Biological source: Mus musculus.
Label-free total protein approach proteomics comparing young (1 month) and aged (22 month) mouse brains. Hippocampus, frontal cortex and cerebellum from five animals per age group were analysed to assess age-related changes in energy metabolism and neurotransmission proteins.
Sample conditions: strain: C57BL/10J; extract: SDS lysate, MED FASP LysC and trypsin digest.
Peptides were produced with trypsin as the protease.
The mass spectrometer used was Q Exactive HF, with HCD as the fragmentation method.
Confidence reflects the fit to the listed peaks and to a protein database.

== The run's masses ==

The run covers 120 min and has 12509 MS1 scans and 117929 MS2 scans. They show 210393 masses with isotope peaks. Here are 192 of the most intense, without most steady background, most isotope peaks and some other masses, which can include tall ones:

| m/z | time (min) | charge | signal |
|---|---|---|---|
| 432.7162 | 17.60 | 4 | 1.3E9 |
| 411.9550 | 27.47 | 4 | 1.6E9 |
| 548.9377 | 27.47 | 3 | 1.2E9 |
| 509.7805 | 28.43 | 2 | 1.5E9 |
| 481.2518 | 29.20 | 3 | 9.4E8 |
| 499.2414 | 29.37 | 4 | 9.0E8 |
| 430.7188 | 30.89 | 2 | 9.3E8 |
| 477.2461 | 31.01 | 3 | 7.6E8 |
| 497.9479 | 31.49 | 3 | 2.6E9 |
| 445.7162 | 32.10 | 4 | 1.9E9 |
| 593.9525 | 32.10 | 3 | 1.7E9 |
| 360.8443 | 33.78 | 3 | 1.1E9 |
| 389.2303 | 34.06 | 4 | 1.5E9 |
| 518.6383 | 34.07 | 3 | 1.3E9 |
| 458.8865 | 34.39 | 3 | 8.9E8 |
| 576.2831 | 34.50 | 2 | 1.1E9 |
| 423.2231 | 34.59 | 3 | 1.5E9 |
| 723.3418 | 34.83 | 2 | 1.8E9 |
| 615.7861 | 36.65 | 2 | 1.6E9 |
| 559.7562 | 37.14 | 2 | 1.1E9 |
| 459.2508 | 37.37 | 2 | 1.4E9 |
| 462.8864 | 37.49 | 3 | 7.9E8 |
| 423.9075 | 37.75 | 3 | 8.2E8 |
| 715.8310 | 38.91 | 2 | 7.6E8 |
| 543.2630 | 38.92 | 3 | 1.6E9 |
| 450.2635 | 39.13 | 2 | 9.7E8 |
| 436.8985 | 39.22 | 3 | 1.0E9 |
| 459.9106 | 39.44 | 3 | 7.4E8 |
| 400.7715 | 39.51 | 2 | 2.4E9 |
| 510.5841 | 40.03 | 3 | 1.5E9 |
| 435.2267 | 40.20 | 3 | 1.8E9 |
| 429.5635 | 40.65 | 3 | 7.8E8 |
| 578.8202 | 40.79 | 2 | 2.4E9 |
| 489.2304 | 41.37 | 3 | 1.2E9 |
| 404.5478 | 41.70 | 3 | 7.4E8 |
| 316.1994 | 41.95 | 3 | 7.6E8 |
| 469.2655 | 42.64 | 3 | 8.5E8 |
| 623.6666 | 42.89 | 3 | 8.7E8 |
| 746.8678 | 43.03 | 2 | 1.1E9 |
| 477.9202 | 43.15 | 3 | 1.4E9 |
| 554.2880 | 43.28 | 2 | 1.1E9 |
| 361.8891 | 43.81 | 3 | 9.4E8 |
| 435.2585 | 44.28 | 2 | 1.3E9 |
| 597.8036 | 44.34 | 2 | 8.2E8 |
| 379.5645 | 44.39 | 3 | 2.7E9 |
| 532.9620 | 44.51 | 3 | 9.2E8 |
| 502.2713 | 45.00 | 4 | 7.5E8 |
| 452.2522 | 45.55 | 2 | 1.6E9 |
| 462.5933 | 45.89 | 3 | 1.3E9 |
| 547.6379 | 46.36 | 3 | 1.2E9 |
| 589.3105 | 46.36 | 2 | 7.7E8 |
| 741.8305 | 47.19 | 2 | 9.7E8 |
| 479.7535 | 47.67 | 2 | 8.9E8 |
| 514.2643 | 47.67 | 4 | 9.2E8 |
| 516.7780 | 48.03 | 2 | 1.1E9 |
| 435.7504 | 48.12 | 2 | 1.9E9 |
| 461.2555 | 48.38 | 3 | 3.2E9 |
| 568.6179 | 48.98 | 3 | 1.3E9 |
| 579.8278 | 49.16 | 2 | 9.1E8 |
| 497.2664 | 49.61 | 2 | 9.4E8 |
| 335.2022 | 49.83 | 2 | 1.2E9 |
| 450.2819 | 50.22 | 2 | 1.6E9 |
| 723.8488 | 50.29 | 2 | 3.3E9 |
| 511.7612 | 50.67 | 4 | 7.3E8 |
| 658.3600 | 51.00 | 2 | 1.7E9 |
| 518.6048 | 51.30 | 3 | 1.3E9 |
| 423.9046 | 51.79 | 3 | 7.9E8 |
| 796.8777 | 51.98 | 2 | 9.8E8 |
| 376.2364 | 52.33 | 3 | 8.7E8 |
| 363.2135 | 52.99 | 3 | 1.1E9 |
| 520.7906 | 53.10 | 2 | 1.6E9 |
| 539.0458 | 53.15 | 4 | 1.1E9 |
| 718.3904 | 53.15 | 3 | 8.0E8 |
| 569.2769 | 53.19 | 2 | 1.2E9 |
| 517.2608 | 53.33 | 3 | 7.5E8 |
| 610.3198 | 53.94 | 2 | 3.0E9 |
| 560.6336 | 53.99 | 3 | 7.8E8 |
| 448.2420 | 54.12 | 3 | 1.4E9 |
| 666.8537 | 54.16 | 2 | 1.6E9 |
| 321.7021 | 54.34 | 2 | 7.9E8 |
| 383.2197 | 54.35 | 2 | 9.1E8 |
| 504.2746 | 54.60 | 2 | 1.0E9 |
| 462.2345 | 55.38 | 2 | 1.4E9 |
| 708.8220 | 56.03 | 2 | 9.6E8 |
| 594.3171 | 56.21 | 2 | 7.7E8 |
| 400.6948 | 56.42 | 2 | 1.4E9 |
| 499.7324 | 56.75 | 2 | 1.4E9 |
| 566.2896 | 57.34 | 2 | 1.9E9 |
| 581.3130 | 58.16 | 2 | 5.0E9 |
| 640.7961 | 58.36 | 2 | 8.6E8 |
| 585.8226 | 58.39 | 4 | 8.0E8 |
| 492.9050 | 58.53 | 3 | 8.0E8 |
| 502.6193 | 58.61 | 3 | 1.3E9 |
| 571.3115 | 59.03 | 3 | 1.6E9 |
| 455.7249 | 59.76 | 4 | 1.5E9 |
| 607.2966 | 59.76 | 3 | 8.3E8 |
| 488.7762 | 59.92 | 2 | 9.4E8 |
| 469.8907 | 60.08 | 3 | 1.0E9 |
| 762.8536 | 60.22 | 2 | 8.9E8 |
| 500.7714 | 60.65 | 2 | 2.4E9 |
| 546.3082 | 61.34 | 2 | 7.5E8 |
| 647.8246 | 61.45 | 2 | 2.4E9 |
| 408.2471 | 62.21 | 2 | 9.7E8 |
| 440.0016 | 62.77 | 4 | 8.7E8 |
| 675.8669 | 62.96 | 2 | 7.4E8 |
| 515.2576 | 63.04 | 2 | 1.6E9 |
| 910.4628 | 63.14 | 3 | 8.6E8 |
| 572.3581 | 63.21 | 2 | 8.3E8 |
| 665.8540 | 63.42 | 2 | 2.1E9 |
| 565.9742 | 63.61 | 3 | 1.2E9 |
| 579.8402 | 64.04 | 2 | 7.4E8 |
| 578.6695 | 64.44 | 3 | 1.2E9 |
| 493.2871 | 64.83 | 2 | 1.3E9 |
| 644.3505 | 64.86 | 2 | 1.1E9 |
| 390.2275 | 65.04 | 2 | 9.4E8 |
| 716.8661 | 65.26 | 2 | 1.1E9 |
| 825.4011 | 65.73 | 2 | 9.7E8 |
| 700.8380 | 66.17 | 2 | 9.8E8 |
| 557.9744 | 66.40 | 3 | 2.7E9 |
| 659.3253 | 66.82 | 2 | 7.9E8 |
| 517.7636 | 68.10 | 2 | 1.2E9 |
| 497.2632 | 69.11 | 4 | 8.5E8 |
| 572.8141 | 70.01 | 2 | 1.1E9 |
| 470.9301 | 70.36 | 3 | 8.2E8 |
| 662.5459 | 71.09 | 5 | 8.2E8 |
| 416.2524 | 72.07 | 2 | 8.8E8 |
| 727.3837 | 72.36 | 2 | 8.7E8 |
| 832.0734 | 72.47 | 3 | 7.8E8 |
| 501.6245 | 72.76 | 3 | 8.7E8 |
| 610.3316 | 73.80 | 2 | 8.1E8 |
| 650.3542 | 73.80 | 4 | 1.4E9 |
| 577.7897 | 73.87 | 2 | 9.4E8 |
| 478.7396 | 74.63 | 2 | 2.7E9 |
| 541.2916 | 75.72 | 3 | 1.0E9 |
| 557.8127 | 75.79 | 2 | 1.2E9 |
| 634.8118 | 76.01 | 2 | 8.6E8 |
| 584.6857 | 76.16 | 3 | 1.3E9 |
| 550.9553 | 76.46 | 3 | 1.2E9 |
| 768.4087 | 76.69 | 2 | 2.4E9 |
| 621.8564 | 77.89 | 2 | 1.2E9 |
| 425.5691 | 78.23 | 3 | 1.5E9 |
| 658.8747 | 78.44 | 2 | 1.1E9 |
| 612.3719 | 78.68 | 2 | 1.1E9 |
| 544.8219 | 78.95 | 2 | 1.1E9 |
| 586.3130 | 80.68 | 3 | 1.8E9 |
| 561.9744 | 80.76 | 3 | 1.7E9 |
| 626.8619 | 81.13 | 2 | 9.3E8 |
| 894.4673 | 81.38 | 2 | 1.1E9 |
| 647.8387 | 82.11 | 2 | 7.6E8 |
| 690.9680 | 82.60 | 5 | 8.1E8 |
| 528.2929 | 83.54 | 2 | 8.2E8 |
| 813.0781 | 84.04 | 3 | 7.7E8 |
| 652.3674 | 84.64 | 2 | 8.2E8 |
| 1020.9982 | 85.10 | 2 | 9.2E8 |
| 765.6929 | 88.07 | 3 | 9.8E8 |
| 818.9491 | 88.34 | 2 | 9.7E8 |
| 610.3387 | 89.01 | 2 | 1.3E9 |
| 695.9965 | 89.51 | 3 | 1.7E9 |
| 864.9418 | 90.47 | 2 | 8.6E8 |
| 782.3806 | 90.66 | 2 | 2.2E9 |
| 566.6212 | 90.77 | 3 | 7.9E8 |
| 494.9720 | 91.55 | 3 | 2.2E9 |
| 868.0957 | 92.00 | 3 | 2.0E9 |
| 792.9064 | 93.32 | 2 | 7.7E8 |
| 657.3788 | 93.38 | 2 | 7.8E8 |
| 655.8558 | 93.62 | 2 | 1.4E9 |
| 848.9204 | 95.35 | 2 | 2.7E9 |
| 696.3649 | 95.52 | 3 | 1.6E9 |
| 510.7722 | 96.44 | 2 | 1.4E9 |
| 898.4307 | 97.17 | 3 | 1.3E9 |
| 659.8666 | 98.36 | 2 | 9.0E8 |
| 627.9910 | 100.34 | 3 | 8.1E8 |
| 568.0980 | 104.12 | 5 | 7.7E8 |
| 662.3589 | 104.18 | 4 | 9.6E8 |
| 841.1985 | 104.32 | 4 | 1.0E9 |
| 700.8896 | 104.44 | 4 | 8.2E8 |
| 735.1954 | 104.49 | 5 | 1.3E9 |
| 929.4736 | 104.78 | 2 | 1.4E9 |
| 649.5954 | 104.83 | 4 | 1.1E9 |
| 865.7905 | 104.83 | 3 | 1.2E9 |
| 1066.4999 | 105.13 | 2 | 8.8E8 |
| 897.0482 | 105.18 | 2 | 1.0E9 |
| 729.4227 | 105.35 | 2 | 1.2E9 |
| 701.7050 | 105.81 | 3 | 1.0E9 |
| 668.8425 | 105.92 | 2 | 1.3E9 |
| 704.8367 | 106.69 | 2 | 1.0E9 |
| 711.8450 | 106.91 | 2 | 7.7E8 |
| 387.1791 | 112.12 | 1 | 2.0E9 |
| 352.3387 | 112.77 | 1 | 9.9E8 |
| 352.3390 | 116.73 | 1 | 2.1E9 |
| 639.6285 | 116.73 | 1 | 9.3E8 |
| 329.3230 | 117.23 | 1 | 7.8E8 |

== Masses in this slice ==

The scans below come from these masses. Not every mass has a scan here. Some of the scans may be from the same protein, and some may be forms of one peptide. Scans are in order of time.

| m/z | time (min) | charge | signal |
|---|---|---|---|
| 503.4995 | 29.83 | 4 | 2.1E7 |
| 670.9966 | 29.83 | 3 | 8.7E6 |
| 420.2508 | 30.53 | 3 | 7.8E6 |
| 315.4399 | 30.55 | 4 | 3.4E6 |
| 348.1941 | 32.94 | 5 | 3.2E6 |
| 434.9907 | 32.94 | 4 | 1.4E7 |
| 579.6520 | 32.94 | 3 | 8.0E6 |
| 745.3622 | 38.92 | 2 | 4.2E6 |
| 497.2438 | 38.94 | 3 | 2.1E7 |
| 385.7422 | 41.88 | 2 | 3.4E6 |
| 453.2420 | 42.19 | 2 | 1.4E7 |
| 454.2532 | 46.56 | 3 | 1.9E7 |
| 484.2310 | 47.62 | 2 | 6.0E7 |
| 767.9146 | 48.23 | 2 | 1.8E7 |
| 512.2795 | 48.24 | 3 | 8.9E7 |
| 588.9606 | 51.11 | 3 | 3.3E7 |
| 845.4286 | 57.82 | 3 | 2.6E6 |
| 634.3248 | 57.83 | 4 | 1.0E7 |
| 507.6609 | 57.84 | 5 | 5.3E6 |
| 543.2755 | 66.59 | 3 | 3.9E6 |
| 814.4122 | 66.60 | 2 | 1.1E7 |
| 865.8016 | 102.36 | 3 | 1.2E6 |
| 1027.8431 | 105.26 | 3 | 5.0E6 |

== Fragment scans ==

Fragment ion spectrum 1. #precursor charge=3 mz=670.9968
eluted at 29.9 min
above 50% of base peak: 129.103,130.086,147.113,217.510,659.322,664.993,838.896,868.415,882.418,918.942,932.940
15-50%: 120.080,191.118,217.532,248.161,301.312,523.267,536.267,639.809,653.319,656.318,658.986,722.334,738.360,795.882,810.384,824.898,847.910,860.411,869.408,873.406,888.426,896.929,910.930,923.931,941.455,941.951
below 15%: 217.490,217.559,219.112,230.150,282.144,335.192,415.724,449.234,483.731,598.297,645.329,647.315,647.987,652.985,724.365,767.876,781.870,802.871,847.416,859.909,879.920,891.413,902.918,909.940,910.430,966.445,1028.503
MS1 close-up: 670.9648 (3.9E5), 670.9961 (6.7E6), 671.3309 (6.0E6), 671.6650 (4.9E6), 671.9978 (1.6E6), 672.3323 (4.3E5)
Best candidate: AFGQGGRRTNPFGESGGSTK
Match probability: 99%
Source protein: DCC-interacting protein 13-alpha (Appl1, Q8K3H0)
Ions assigned: 120.080: Imm-F, 129.103: y1-18, 130.086: y1-17, 147.113: y1, 191.118: a2, 219.112: b2, 230.150: y2-18, 248.161: y2, 335.192: y3, 415.724: b8^2, 449.234: y5, 483.731: y10^2, 523.267: b10^2, 536.267: y6, 598.297: y18^3, 645.329: b12^2, 647.315: y19^3, 656.318: b7-18, 664.993: prec-18^3, 722.334: y8, 738.360: b14^2, 781.870: b15^2, 795.882: y16-17^2, 810.384: b16^2, 838.896: b17^2, 859.909: y17-17^2, 868.415: y17^2, 869.408: y9, 873.406: b18-18^2, 882.418: b18^2, 888.426: y18-17^2, 896.929: y18^2, 923.931: b19-18^2, 932.940: b19^2, 966.445: y10, 1028.503: b10-17

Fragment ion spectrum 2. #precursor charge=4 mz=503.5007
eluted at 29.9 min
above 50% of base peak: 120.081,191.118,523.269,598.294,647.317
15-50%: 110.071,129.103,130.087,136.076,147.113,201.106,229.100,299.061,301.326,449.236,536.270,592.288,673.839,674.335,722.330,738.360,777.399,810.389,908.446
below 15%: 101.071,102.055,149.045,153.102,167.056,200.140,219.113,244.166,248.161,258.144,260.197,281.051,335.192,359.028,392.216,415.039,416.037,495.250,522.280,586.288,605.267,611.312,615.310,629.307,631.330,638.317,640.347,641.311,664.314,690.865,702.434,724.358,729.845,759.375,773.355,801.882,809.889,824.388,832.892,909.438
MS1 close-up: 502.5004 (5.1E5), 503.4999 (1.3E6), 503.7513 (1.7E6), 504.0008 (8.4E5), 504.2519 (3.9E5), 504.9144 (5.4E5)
Same neutral mass as scan 1, in a different charge state and at about the same time. The peaks in common include that scan's y1, y2, y3, y5, y6, y8, y18^3 and y19^3.
Best candidate: AFGQGGRRTNPFGESGGSTK
Match probability: 99%
Source protein: DCC-interacting protein 13-alpha (Appl1, Q8K3H0)
Ions assigned: 101.071: Imm-Q, 102.055: Imm-E, 120.081: Imm-F, 129.103: y1-18, 130.087: y1-17, 147.113: y1, 191.118: a2, 201.106: b2-18, 219.113: b2, 248.161: y2, 335.192: y3, 392.216: y4, 449.236: y5, 523.269: b10^2, 536.270: y6, 598.294: y18^3, 647.317: y19^3, 673.839: b13^2, 674.335: b7, 722.330: y8, 729.845: b14-17^2, 738.360: b14^2, 773.355: b15-17^2, 801.882: b16-17^2, 810.389: b16^2

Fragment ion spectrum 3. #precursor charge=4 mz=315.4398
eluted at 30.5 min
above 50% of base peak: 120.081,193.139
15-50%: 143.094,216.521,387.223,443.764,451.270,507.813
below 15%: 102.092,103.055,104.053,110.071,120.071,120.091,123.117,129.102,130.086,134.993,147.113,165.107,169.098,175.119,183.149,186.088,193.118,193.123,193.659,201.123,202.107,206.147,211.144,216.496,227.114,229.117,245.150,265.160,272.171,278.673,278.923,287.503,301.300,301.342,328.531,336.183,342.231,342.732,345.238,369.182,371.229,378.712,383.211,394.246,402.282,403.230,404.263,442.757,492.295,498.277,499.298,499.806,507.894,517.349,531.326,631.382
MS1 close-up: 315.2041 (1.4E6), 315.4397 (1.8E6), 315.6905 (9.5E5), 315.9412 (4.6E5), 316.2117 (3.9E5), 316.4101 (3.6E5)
Best candidate: FPINRNLTRK
Match probability: 99%
Source protein: DCC-interacting protein 13-alpha (Appl1, Q8K3H0)
Ions assigned: 120.081: Imm-F, 129.102: y1-18, 130.086: y1-17, 147.113: y1, 278.673: y9^4, 278.923: y9^4+i, 371.229: y9^3, 394.246: y6^2, 404.263: y3, 442.757: y7-17^2, 451.270: y7^2, 498.277: int. INRN, 499.298: y8-17^2, 507.813: y8^2, 517.349: y4

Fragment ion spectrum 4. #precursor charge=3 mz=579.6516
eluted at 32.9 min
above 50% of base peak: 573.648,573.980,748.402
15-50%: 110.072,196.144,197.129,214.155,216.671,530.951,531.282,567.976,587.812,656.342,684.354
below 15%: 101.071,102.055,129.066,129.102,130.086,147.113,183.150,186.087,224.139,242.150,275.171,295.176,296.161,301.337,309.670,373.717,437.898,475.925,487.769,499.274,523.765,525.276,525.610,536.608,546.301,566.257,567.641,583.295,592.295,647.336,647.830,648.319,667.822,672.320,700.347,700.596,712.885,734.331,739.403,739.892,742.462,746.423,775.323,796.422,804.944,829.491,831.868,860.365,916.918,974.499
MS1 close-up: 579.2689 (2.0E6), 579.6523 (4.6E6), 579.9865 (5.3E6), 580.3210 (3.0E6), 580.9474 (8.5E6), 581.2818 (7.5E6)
Best candidate: QIALHAELDRRASEK
Match probability: 99%
Source protein: DCC-interacting protein 13-alpha (Appl1, Q8K3H0)
Ions assigned: 101.071: a1, 102.055: Imm-E, 110.072: Imm-H, 129.102: y1-18, 130.086: y1-17, 147.113: y1, 214.155: a2, 224.139: b2-18, 242.150: b2, 295.176: b3-18, 296.161: b3-17, 373.717: y6^2, 487.769: y8^2, 499.274: y13^3, 546.301: b5-17, 573.648: prec-18^3, 573.980: prec-17^3, 587.812: y10^2, 647.336: y11-18^2, 647.830: y11-17^2, 656.342: y11^2, 712.885: y12^2, 739.403: y13-18^2, 739.892: y13-17^2, 746.423: y6, 748.402: y13^2, 804.944: y14^2, 974.499: b9-17

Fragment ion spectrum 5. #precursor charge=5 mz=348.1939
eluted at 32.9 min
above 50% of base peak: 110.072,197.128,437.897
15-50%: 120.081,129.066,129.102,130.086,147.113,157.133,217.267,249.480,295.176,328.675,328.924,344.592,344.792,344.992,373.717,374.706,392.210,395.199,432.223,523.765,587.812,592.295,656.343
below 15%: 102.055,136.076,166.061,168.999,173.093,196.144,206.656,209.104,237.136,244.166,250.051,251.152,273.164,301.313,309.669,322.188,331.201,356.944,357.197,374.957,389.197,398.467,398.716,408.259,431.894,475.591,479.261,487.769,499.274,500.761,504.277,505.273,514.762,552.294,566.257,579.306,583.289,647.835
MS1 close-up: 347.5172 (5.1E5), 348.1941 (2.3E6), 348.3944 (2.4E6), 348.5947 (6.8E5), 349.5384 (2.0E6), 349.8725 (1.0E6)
Same neutral mass as scan 4, at another charge and at about the same time. Recurring here: scan 4's y1, y6^2, y8^2, y10^2, y11^2 and y13^3.
Best candidate: QIALHAELDRRASEK
Match probability: 99%
Source protein: DCC-interacting protein 13-alpha (Appl1, Q8K3H0)
Ions assigned: 102.055: Imm-E, 110.072: Imm-H, 129.102: y1-18, 130.086: y1-17, 147.113: y1, 173.093: y3-18^2, 209.104: y4-17^2, 249.480: y6^3, 251.152: int. LH, 273.164: b5-18^2, 295.176: b3-18, 322.188: int. ALH, 344.592: prec-18^5, 344.792: prec-17^5, 344.992: prec-17^5+i, 373.717: y6^2, 392.210: y10^3, 408.259: b4-18, 437.897: y11^3, 475.591: y12^3, 479.261: y8-17^2, 487.769: y8^2, 499.274: y13^3, 552.294: y9^2, 587.812: y10^2, 647.835: y11-17^2, 656.343: y11^2

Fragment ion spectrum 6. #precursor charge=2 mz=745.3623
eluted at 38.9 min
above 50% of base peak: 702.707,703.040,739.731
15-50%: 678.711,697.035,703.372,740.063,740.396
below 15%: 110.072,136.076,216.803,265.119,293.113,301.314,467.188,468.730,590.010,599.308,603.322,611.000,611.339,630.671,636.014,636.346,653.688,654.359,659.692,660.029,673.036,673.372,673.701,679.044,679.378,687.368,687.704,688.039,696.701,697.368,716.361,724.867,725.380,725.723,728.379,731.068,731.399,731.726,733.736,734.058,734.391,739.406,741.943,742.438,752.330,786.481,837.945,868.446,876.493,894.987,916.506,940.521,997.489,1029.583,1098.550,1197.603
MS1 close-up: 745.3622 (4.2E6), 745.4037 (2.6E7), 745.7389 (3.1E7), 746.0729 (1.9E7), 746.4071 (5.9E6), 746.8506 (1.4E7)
Best candidate: YEVTEDVYTSRK
Match probability: 90%
Source protein: DCC-interacting protein 13-alpha (Appl1, Q8K3H0)
Ions assigned: 136.076: Imm-Y, 265.119: a2, 293.113: b2, 599.308: y10^2, 636.346: y5-18, 654.359: y5, 868.446: y7, 997.489: y8, 1098.550: y9, 1197.603: y10

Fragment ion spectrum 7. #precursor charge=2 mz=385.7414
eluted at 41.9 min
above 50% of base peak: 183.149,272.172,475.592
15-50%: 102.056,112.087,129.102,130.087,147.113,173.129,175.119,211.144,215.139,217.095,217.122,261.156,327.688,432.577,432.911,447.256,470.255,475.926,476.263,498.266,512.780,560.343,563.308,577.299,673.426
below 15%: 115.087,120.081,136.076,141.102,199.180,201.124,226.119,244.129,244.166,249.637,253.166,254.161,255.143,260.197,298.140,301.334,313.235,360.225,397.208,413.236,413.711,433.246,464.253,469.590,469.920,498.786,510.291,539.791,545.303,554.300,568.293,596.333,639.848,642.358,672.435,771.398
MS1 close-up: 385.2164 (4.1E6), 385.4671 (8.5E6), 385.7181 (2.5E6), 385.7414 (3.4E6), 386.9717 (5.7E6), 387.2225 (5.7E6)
Best candidate: PLLSVNK
Match probability: 95%
Source protein: Ataxin-2-like protein (Atxn2l, Q7TQH0)
Ions assigned: 129.102: y1-18, 130.087: y1-17, 147.113: y1, 183.149: a2, 211.144: b2, 244.129: y2-17, 261.156: y2, 360.225: y3, 447.256: y4, 560.343: y5, 673.426: y6

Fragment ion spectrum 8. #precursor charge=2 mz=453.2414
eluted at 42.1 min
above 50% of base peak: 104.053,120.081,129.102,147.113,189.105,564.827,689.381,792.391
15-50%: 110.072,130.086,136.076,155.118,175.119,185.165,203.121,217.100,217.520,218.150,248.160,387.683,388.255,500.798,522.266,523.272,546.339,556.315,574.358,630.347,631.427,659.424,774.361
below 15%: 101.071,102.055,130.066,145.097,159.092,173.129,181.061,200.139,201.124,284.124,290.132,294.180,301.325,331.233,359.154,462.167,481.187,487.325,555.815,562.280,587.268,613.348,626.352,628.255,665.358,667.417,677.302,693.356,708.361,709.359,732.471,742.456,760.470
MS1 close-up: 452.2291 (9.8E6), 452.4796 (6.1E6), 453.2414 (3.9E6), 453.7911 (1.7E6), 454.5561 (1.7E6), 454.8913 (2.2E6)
Best candidate: ICDSVGLAK
Match probability: 99%
Source protein: DCC-interacting protein 13-alpha (Appl1, Q8K3H0)
Ions assigned: 129.102: y1-18, 130.086: y1-17, 147.113: y1, 189.105: a2, 200.139: y2-18, 201.124: y2-17, 217.100: b2, 218.150: y2, 331.233: y3, 359.154: int. DSVG, 388.255: y4, 487.325: y5, 574.358: y6, 689.381: y7, 792.391: y8

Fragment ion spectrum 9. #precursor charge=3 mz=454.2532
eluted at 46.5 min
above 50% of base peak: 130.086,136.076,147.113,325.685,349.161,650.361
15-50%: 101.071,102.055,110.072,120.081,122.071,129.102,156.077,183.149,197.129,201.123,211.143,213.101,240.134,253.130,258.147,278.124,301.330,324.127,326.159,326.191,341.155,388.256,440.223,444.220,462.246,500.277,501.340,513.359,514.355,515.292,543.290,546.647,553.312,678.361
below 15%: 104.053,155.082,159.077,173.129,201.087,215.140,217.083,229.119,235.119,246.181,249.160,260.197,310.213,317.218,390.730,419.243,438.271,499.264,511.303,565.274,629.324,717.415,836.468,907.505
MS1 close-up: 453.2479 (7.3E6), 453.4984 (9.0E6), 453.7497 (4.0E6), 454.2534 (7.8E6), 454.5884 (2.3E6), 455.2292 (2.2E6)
Best candidate: ARDTVTSELAAVK
Match probability: 90%
Source protein: Mitogen-activated protein kinase kinase kinase kinase 2 (Map4k2, Q61161)
Ions assigned: 102.055: Imm-E, 129.102: y1-18, 130.086: y1-17, 147.113: y1, 246.181: y2, 317.218: y3, 388.256: y4, 444.220: b4, 501.340: y5, 515.292: a5, 543.290: b5, 717.415: y7

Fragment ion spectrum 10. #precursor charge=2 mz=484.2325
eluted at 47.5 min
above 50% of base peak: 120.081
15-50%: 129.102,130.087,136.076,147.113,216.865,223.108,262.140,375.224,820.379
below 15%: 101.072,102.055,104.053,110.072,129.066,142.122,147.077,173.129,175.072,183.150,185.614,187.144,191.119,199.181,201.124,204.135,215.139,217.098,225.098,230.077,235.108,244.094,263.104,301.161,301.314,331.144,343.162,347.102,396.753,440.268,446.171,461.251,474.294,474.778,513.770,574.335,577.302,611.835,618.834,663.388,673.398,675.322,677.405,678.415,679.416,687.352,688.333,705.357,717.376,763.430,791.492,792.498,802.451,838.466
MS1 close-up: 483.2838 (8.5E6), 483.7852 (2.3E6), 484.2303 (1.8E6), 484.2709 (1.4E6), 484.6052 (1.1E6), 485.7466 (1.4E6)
Best candidate: FDQCVLDK
Match probability: 99%
Source protein: NADH dehydrogenase [ubiquinone] 1 alpha subcomplex subunit 8 (Ndufa8, Q9DCJ5)
Ions assigned: 101.072: Imm-Q, 120.081: Imm-F, 129.102: y1-18, 130.087: y1-17, 147.113: y1, 235.108: a2, 244.094: int. DQ, 262.140: y2, 263.104: b2, 331.144: int. QCV, 347.102: int. DQC, 375.224: y3, 446.171: int. DQCV, 474.294: y4, 577.302: y5, 687.352: y6-18, 688.333: y6-17, 705.357: y6, 820.379: y7

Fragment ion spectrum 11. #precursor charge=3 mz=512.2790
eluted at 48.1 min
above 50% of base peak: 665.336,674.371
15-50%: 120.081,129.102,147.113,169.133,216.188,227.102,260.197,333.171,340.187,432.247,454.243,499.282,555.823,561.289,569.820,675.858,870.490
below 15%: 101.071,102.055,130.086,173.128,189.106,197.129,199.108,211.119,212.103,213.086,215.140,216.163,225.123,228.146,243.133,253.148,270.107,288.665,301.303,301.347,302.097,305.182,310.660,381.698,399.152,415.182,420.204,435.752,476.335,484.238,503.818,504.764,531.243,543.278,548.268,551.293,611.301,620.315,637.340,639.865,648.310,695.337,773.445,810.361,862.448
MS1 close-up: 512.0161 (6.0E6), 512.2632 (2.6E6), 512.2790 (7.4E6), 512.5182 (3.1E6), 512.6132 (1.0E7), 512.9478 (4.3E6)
Best candidate: ARPEPNPVIEGDLK
Match probability: 99%
Source protein: NADH dehydrogenase [ubiquinone] 1 alpha subcomplex subunit 8 (Ndufa8, Q9DCJ5)
Ions assigned: 102.055: Imm-E, 129.102: y1-18, 130.086: y1-17, 147.113: y1, 169.133: int. PV-28, 197.129: int. PV, 199.108: int. PE-28, 211.119: b2-17, 212.103: int. PN, 215.140: int. IE-28, 225.123: int. IE-18, 227.102: int. PE, 228.146: b2, 243.133: int. IE, 260.197: y2, 302.097: int. EGD, 333.171: b6^2, 381.698: b7^2, 415.182: int. IEGD, 432.247: y4, 435.752: y8^2, 454.243: b4, 543.278: y5-18, 551.293: b5, 561.289: y5, 611.301: int. PVIEGD, 637.340: a6, 648.310: b6-17, 665.336: b6, 674.371: y6, 773.445: y7, 870.490: y8

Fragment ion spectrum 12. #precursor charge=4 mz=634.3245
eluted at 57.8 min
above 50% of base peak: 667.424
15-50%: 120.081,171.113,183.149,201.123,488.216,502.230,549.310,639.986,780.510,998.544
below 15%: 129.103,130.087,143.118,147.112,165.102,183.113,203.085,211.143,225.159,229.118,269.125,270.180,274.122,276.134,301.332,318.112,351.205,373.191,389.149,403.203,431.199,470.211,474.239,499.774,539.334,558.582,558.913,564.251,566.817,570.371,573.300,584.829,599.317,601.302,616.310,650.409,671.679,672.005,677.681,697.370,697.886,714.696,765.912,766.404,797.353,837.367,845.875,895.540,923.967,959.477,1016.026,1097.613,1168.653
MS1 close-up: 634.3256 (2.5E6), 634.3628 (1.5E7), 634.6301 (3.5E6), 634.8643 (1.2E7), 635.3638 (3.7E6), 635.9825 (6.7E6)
Best candidate: EVFQIASNDHDAAINRYSRLSK
Match probability: 90%
Source protein: DCC-interacting protein 13-alpha (Appl1, Q8K3H0)
Ions assigned: 120.081: Imm-F, 129.103: y1-18, 130.087: y1-17, 147.112: y1, 201.123: a2, 229.118: b2, 599.317: b5-18, 616.310: y16^3, 639.986: y17^3, 677.681: y18^3, 697.370: y12^2, 765.912: y13^2, 923.967: y16^2, 959.477: y17^2, 1016.026: y18^2
Another precursor seems to contribute: VAVCDIPPRGLK (2+, m/z 634.36): 171.113: b2, 270.180: b3, 373.191: b4, 488.216: b5, 570.371: y5, 601.302: b6, 667.424: y6, 780.510: y7, 895.540: y8, 998.544: y9, 1097.613: y10, 1168.653: y11

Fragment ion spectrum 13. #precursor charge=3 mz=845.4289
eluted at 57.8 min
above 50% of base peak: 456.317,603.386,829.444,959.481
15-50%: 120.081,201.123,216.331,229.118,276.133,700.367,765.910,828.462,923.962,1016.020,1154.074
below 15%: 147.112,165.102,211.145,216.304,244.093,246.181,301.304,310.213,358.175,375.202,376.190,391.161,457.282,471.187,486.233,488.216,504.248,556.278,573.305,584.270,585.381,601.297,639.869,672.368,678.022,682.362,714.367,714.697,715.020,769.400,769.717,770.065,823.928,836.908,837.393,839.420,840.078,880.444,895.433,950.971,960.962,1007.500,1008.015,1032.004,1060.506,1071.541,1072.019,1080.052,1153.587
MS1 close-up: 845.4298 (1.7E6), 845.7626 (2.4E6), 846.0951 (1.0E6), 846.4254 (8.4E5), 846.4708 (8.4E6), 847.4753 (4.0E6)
Same neutral mass as scan 12, in a different charge state and at about the same time. Recurring here: scan 12's b2, y1, y13^2, y16^2, y17^2 and y18^2.
Best candidate: EVFQIASNDHDAAINRYSRLSK
Match probability: 90%
Source protein: DCC-interacting protein 13-alpha (Appl1, Q8K3H0)
Ions assigned: 120.081: Imm-F, 147.112: y1, 201.123: a2, 229.118: b2, 358.175: b3-18, 375.202: int. VFQ, 376.190: b3, 486.233: b4-18, 504.248: b4, 639.869: y11^2, 765.910: y13^2, 839.420: prec-18^3, 880.444: y15^2, 923.962: y16^2, 950.971: y17-17^2, 959.481: y17^2, 1007.500: y18-17^2, 1016.020: y18^2, 1071.541: y19-17^2, 1080.052: y19^2, 1153.587: y20^2

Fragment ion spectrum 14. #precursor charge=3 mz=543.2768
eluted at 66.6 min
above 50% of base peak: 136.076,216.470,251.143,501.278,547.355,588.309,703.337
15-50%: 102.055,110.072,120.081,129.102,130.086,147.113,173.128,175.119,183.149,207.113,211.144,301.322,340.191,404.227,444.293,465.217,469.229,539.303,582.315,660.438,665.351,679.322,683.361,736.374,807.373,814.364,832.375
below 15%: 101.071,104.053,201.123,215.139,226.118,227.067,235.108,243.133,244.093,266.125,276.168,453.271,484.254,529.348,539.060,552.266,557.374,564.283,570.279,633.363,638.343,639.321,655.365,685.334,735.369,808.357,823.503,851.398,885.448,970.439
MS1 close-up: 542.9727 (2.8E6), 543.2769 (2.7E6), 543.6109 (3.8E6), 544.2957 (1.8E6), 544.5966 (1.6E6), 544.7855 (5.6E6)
Best candidate: LPIEETLEDSPQTR
Match probability: 99%
Source protein: DCC-interacting protein 13-alpha (Appl1, Q8K3H0)
Ions assigned: 101.071: Imm-Q, 102.055: Imm-E, 175.119: y1, 183.149: a2, 211.144: b2, 251.143: y4^2, 276.168: y2, 404.227: y3, 453.271: b4, 469.229: int. PIEE, 484.254: y4-17, 501.278: y4, 570.279: int. PIEET, 582.315: b5, 588.309: y5, 655.365: a6, 665.351: b6-18, 683.361: b6, 703.337: y6, 814.364: y7-18, 832.375: y7

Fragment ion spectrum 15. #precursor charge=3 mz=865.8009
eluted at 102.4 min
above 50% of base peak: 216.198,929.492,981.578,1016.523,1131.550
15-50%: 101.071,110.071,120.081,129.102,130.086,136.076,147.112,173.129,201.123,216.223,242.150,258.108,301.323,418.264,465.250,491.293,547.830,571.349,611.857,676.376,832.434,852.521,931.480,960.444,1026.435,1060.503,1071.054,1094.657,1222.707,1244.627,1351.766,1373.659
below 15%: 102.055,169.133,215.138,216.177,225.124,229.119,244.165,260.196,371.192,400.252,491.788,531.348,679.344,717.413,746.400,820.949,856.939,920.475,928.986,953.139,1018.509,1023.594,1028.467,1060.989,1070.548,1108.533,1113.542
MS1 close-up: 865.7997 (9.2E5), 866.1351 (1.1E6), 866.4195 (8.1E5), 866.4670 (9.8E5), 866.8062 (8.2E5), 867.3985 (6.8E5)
Best candidate: SLTIRPALELQELDSPDDAIGTIK
Match probability: 99%
Source protein: Mitogen-activated protein kinase kinase kinase kinase 2 (Map4k2, Q61161)
Ions assigned: 101.071: Imm-Q, 102.055: Imm-E, 129.102: y1-18, 130.086: y1-17, 147.112: y1, 173.129: a2, 201.123: b2, 215.138: int. LT, 229.119: int. LD, 242.150: int. LQ, 258.108: int. QE, 260.196: y2, 371.192: int. ELQ, 400.252: y4-18, 418.264: y4, 465.250: y9^2, 491.293: b9^2, 531.348: y5, 547.830: b10^2, 571.349: b5, 611.857: b11^2, 676.376: b12^2, 717.413: y7, 832.434: y8, 852.521: b8, 920.475: y17-17^2, 928.986: y17^2, 929.492: y9, 931.480: b17-17^2, 981.578: b9, 1016.523: y10, 1094.657: b10, 1113.542: y11-18, 1131.550: y11, 1222.707: b11, 1244.627: y12, 1351.766: b12, 1373.659: y13

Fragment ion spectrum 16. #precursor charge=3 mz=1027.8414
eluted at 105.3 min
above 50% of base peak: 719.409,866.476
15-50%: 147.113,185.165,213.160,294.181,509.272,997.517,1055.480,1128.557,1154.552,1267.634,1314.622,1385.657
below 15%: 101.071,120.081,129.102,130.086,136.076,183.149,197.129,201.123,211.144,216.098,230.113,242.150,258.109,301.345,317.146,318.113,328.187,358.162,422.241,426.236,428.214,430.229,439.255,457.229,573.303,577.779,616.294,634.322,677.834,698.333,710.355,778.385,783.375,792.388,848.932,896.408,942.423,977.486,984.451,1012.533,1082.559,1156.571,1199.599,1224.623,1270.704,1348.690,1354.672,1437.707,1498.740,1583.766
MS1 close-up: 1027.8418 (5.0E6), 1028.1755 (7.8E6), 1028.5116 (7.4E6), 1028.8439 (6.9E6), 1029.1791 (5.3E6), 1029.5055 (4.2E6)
Best candidate: VIDELSSCHAVLSTQLADAMMFPISQFK
Match probability: 99%
Source protein: DCC-interacting protein 13-alpha (Appl1, Q8K3H0)
Ions assigned: 101.071: Imm-Q, 120.081: Imm-F, 129.102: y1-18, 130.086: y1-17, 147.113: y1, 183.149: int. PI-28, 185.165: a2, 201.123: int. LS, 211.144: int. PI, 213.160: b2, 216.098: int. SQ, 230.113: int. TQ, 242.150: int. QL, 258.109: int. ADA, 294.181: y2, 317.146: int. STQ, 318.113: int. DAM, 328.187: b3, 358.162: int. IDE, 422.241: y3, 426.236: int. PISQ, 428.214: int. QLAD, 430.229: int. LSTQ, 457.229: b4, 509.272: y4, 573.303: int. PISQF, 577.779: b11^2, 634.322: b12^2, 677.834: b13^2, 719.409: y6, 792.388: b15^2, 848.932: b16^2, 866.476: y7, 977.486: b19^2, 984.451: b9, 997.517: y8, 1055.480: b10, 1128.557: y9, 1154.552: b11, 1199.599: y10, 1267.634: b12, 1314.622: y11, 1354.672: b13, 1385.657: y12, 1437.707: b14-18, 1498.740: y13, 1583.766: b15

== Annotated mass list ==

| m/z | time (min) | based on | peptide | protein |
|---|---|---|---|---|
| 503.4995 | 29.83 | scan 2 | AFGQGGRRTNPFGESGGSTK | Appl1 |
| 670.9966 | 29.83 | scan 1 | AFGQGGRRTNPFGESGGSTK | Appl1 |
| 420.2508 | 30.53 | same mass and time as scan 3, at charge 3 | FPINRNLTRK | Appl1 |
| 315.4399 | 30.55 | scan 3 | FPINRNLTRK | Appl1 |
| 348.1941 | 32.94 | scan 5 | QIALHAELDRRASEK | Appl1 |
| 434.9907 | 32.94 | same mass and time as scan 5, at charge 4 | QIALHAELDRRASEK | Appl1 |
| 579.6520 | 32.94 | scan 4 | QIALHAELDRRASEK | Appl1 |
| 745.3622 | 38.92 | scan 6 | YEVTEDVYTSRK | Appl1 |
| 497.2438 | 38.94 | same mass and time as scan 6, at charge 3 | YEVTEDVYTSRK | Appl1 |
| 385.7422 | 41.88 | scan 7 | PLLSVNK | Atxn2l |
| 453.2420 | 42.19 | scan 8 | ICDSVGLAK | Appl1 |
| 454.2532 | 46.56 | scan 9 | ARDTVTSELAAVK | Map4k2 |
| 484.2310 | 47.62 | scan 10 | FDQCVLDK | Ndufa8 |
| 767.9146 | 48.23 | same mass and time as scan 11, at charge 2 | ARPEPNPVIEGDLK | Ndufa8 |
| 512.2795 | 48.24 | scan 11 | ARPEPNPVIEGDLK | Ndufa8 |
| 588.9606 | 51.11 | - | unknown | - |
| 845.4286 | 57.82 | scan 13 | EVFQIASNDHDAAINRYSRLSK | Appl1 |
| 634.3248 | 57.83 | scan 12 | EVFQIASNDHDAAINRYSRLSK | Appl1 |
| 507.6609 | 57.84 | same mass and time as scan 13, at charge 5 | EVFQIASNDHDAAINRYSRLSK | Appl1 |
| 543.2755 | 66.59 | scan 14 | LPIEETLEDSPQTR | Appl1 |
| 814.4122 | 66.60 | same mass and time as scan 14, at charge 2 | LPIEETLEDSPQTR | Appl1 |
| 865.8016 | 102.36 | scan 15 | SLTIRPALELQELDSPDDAIGTIK | Map4k2 |
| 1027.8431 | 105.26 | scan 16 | VIDELSSCHAVLSTQLADAMMFPISQFK | Appl1 |

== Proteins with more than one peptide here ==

- Scans 1, 2, 3, 4, 5, 6, 8, 12, 13, 14 and 16: 8 peptides of DCC-interacting protein 13-alpha (Appl1, Q8K3H0). These scans cover residues 7-20, 92-119, 131-152, 161-172, 271-280, 470-489 and 614-637 of its 707 residues.
- Scans 9 and 15: 2 peptides of Mitogen-activated protein kinase kinase kinase kinase 2 (Map4k2, Q61161). These scans cover residues 33-45 and 380-403 of its 821 residues.
- Scans 10 and 11: 2 peptides of NADH dehydrogenase [ubiquinone] 1 alpha subcomplex subunit 8 (Ndufa8, Q9DCJ5). These scans cover residues 107-114 and 146-159 of its 172 residues.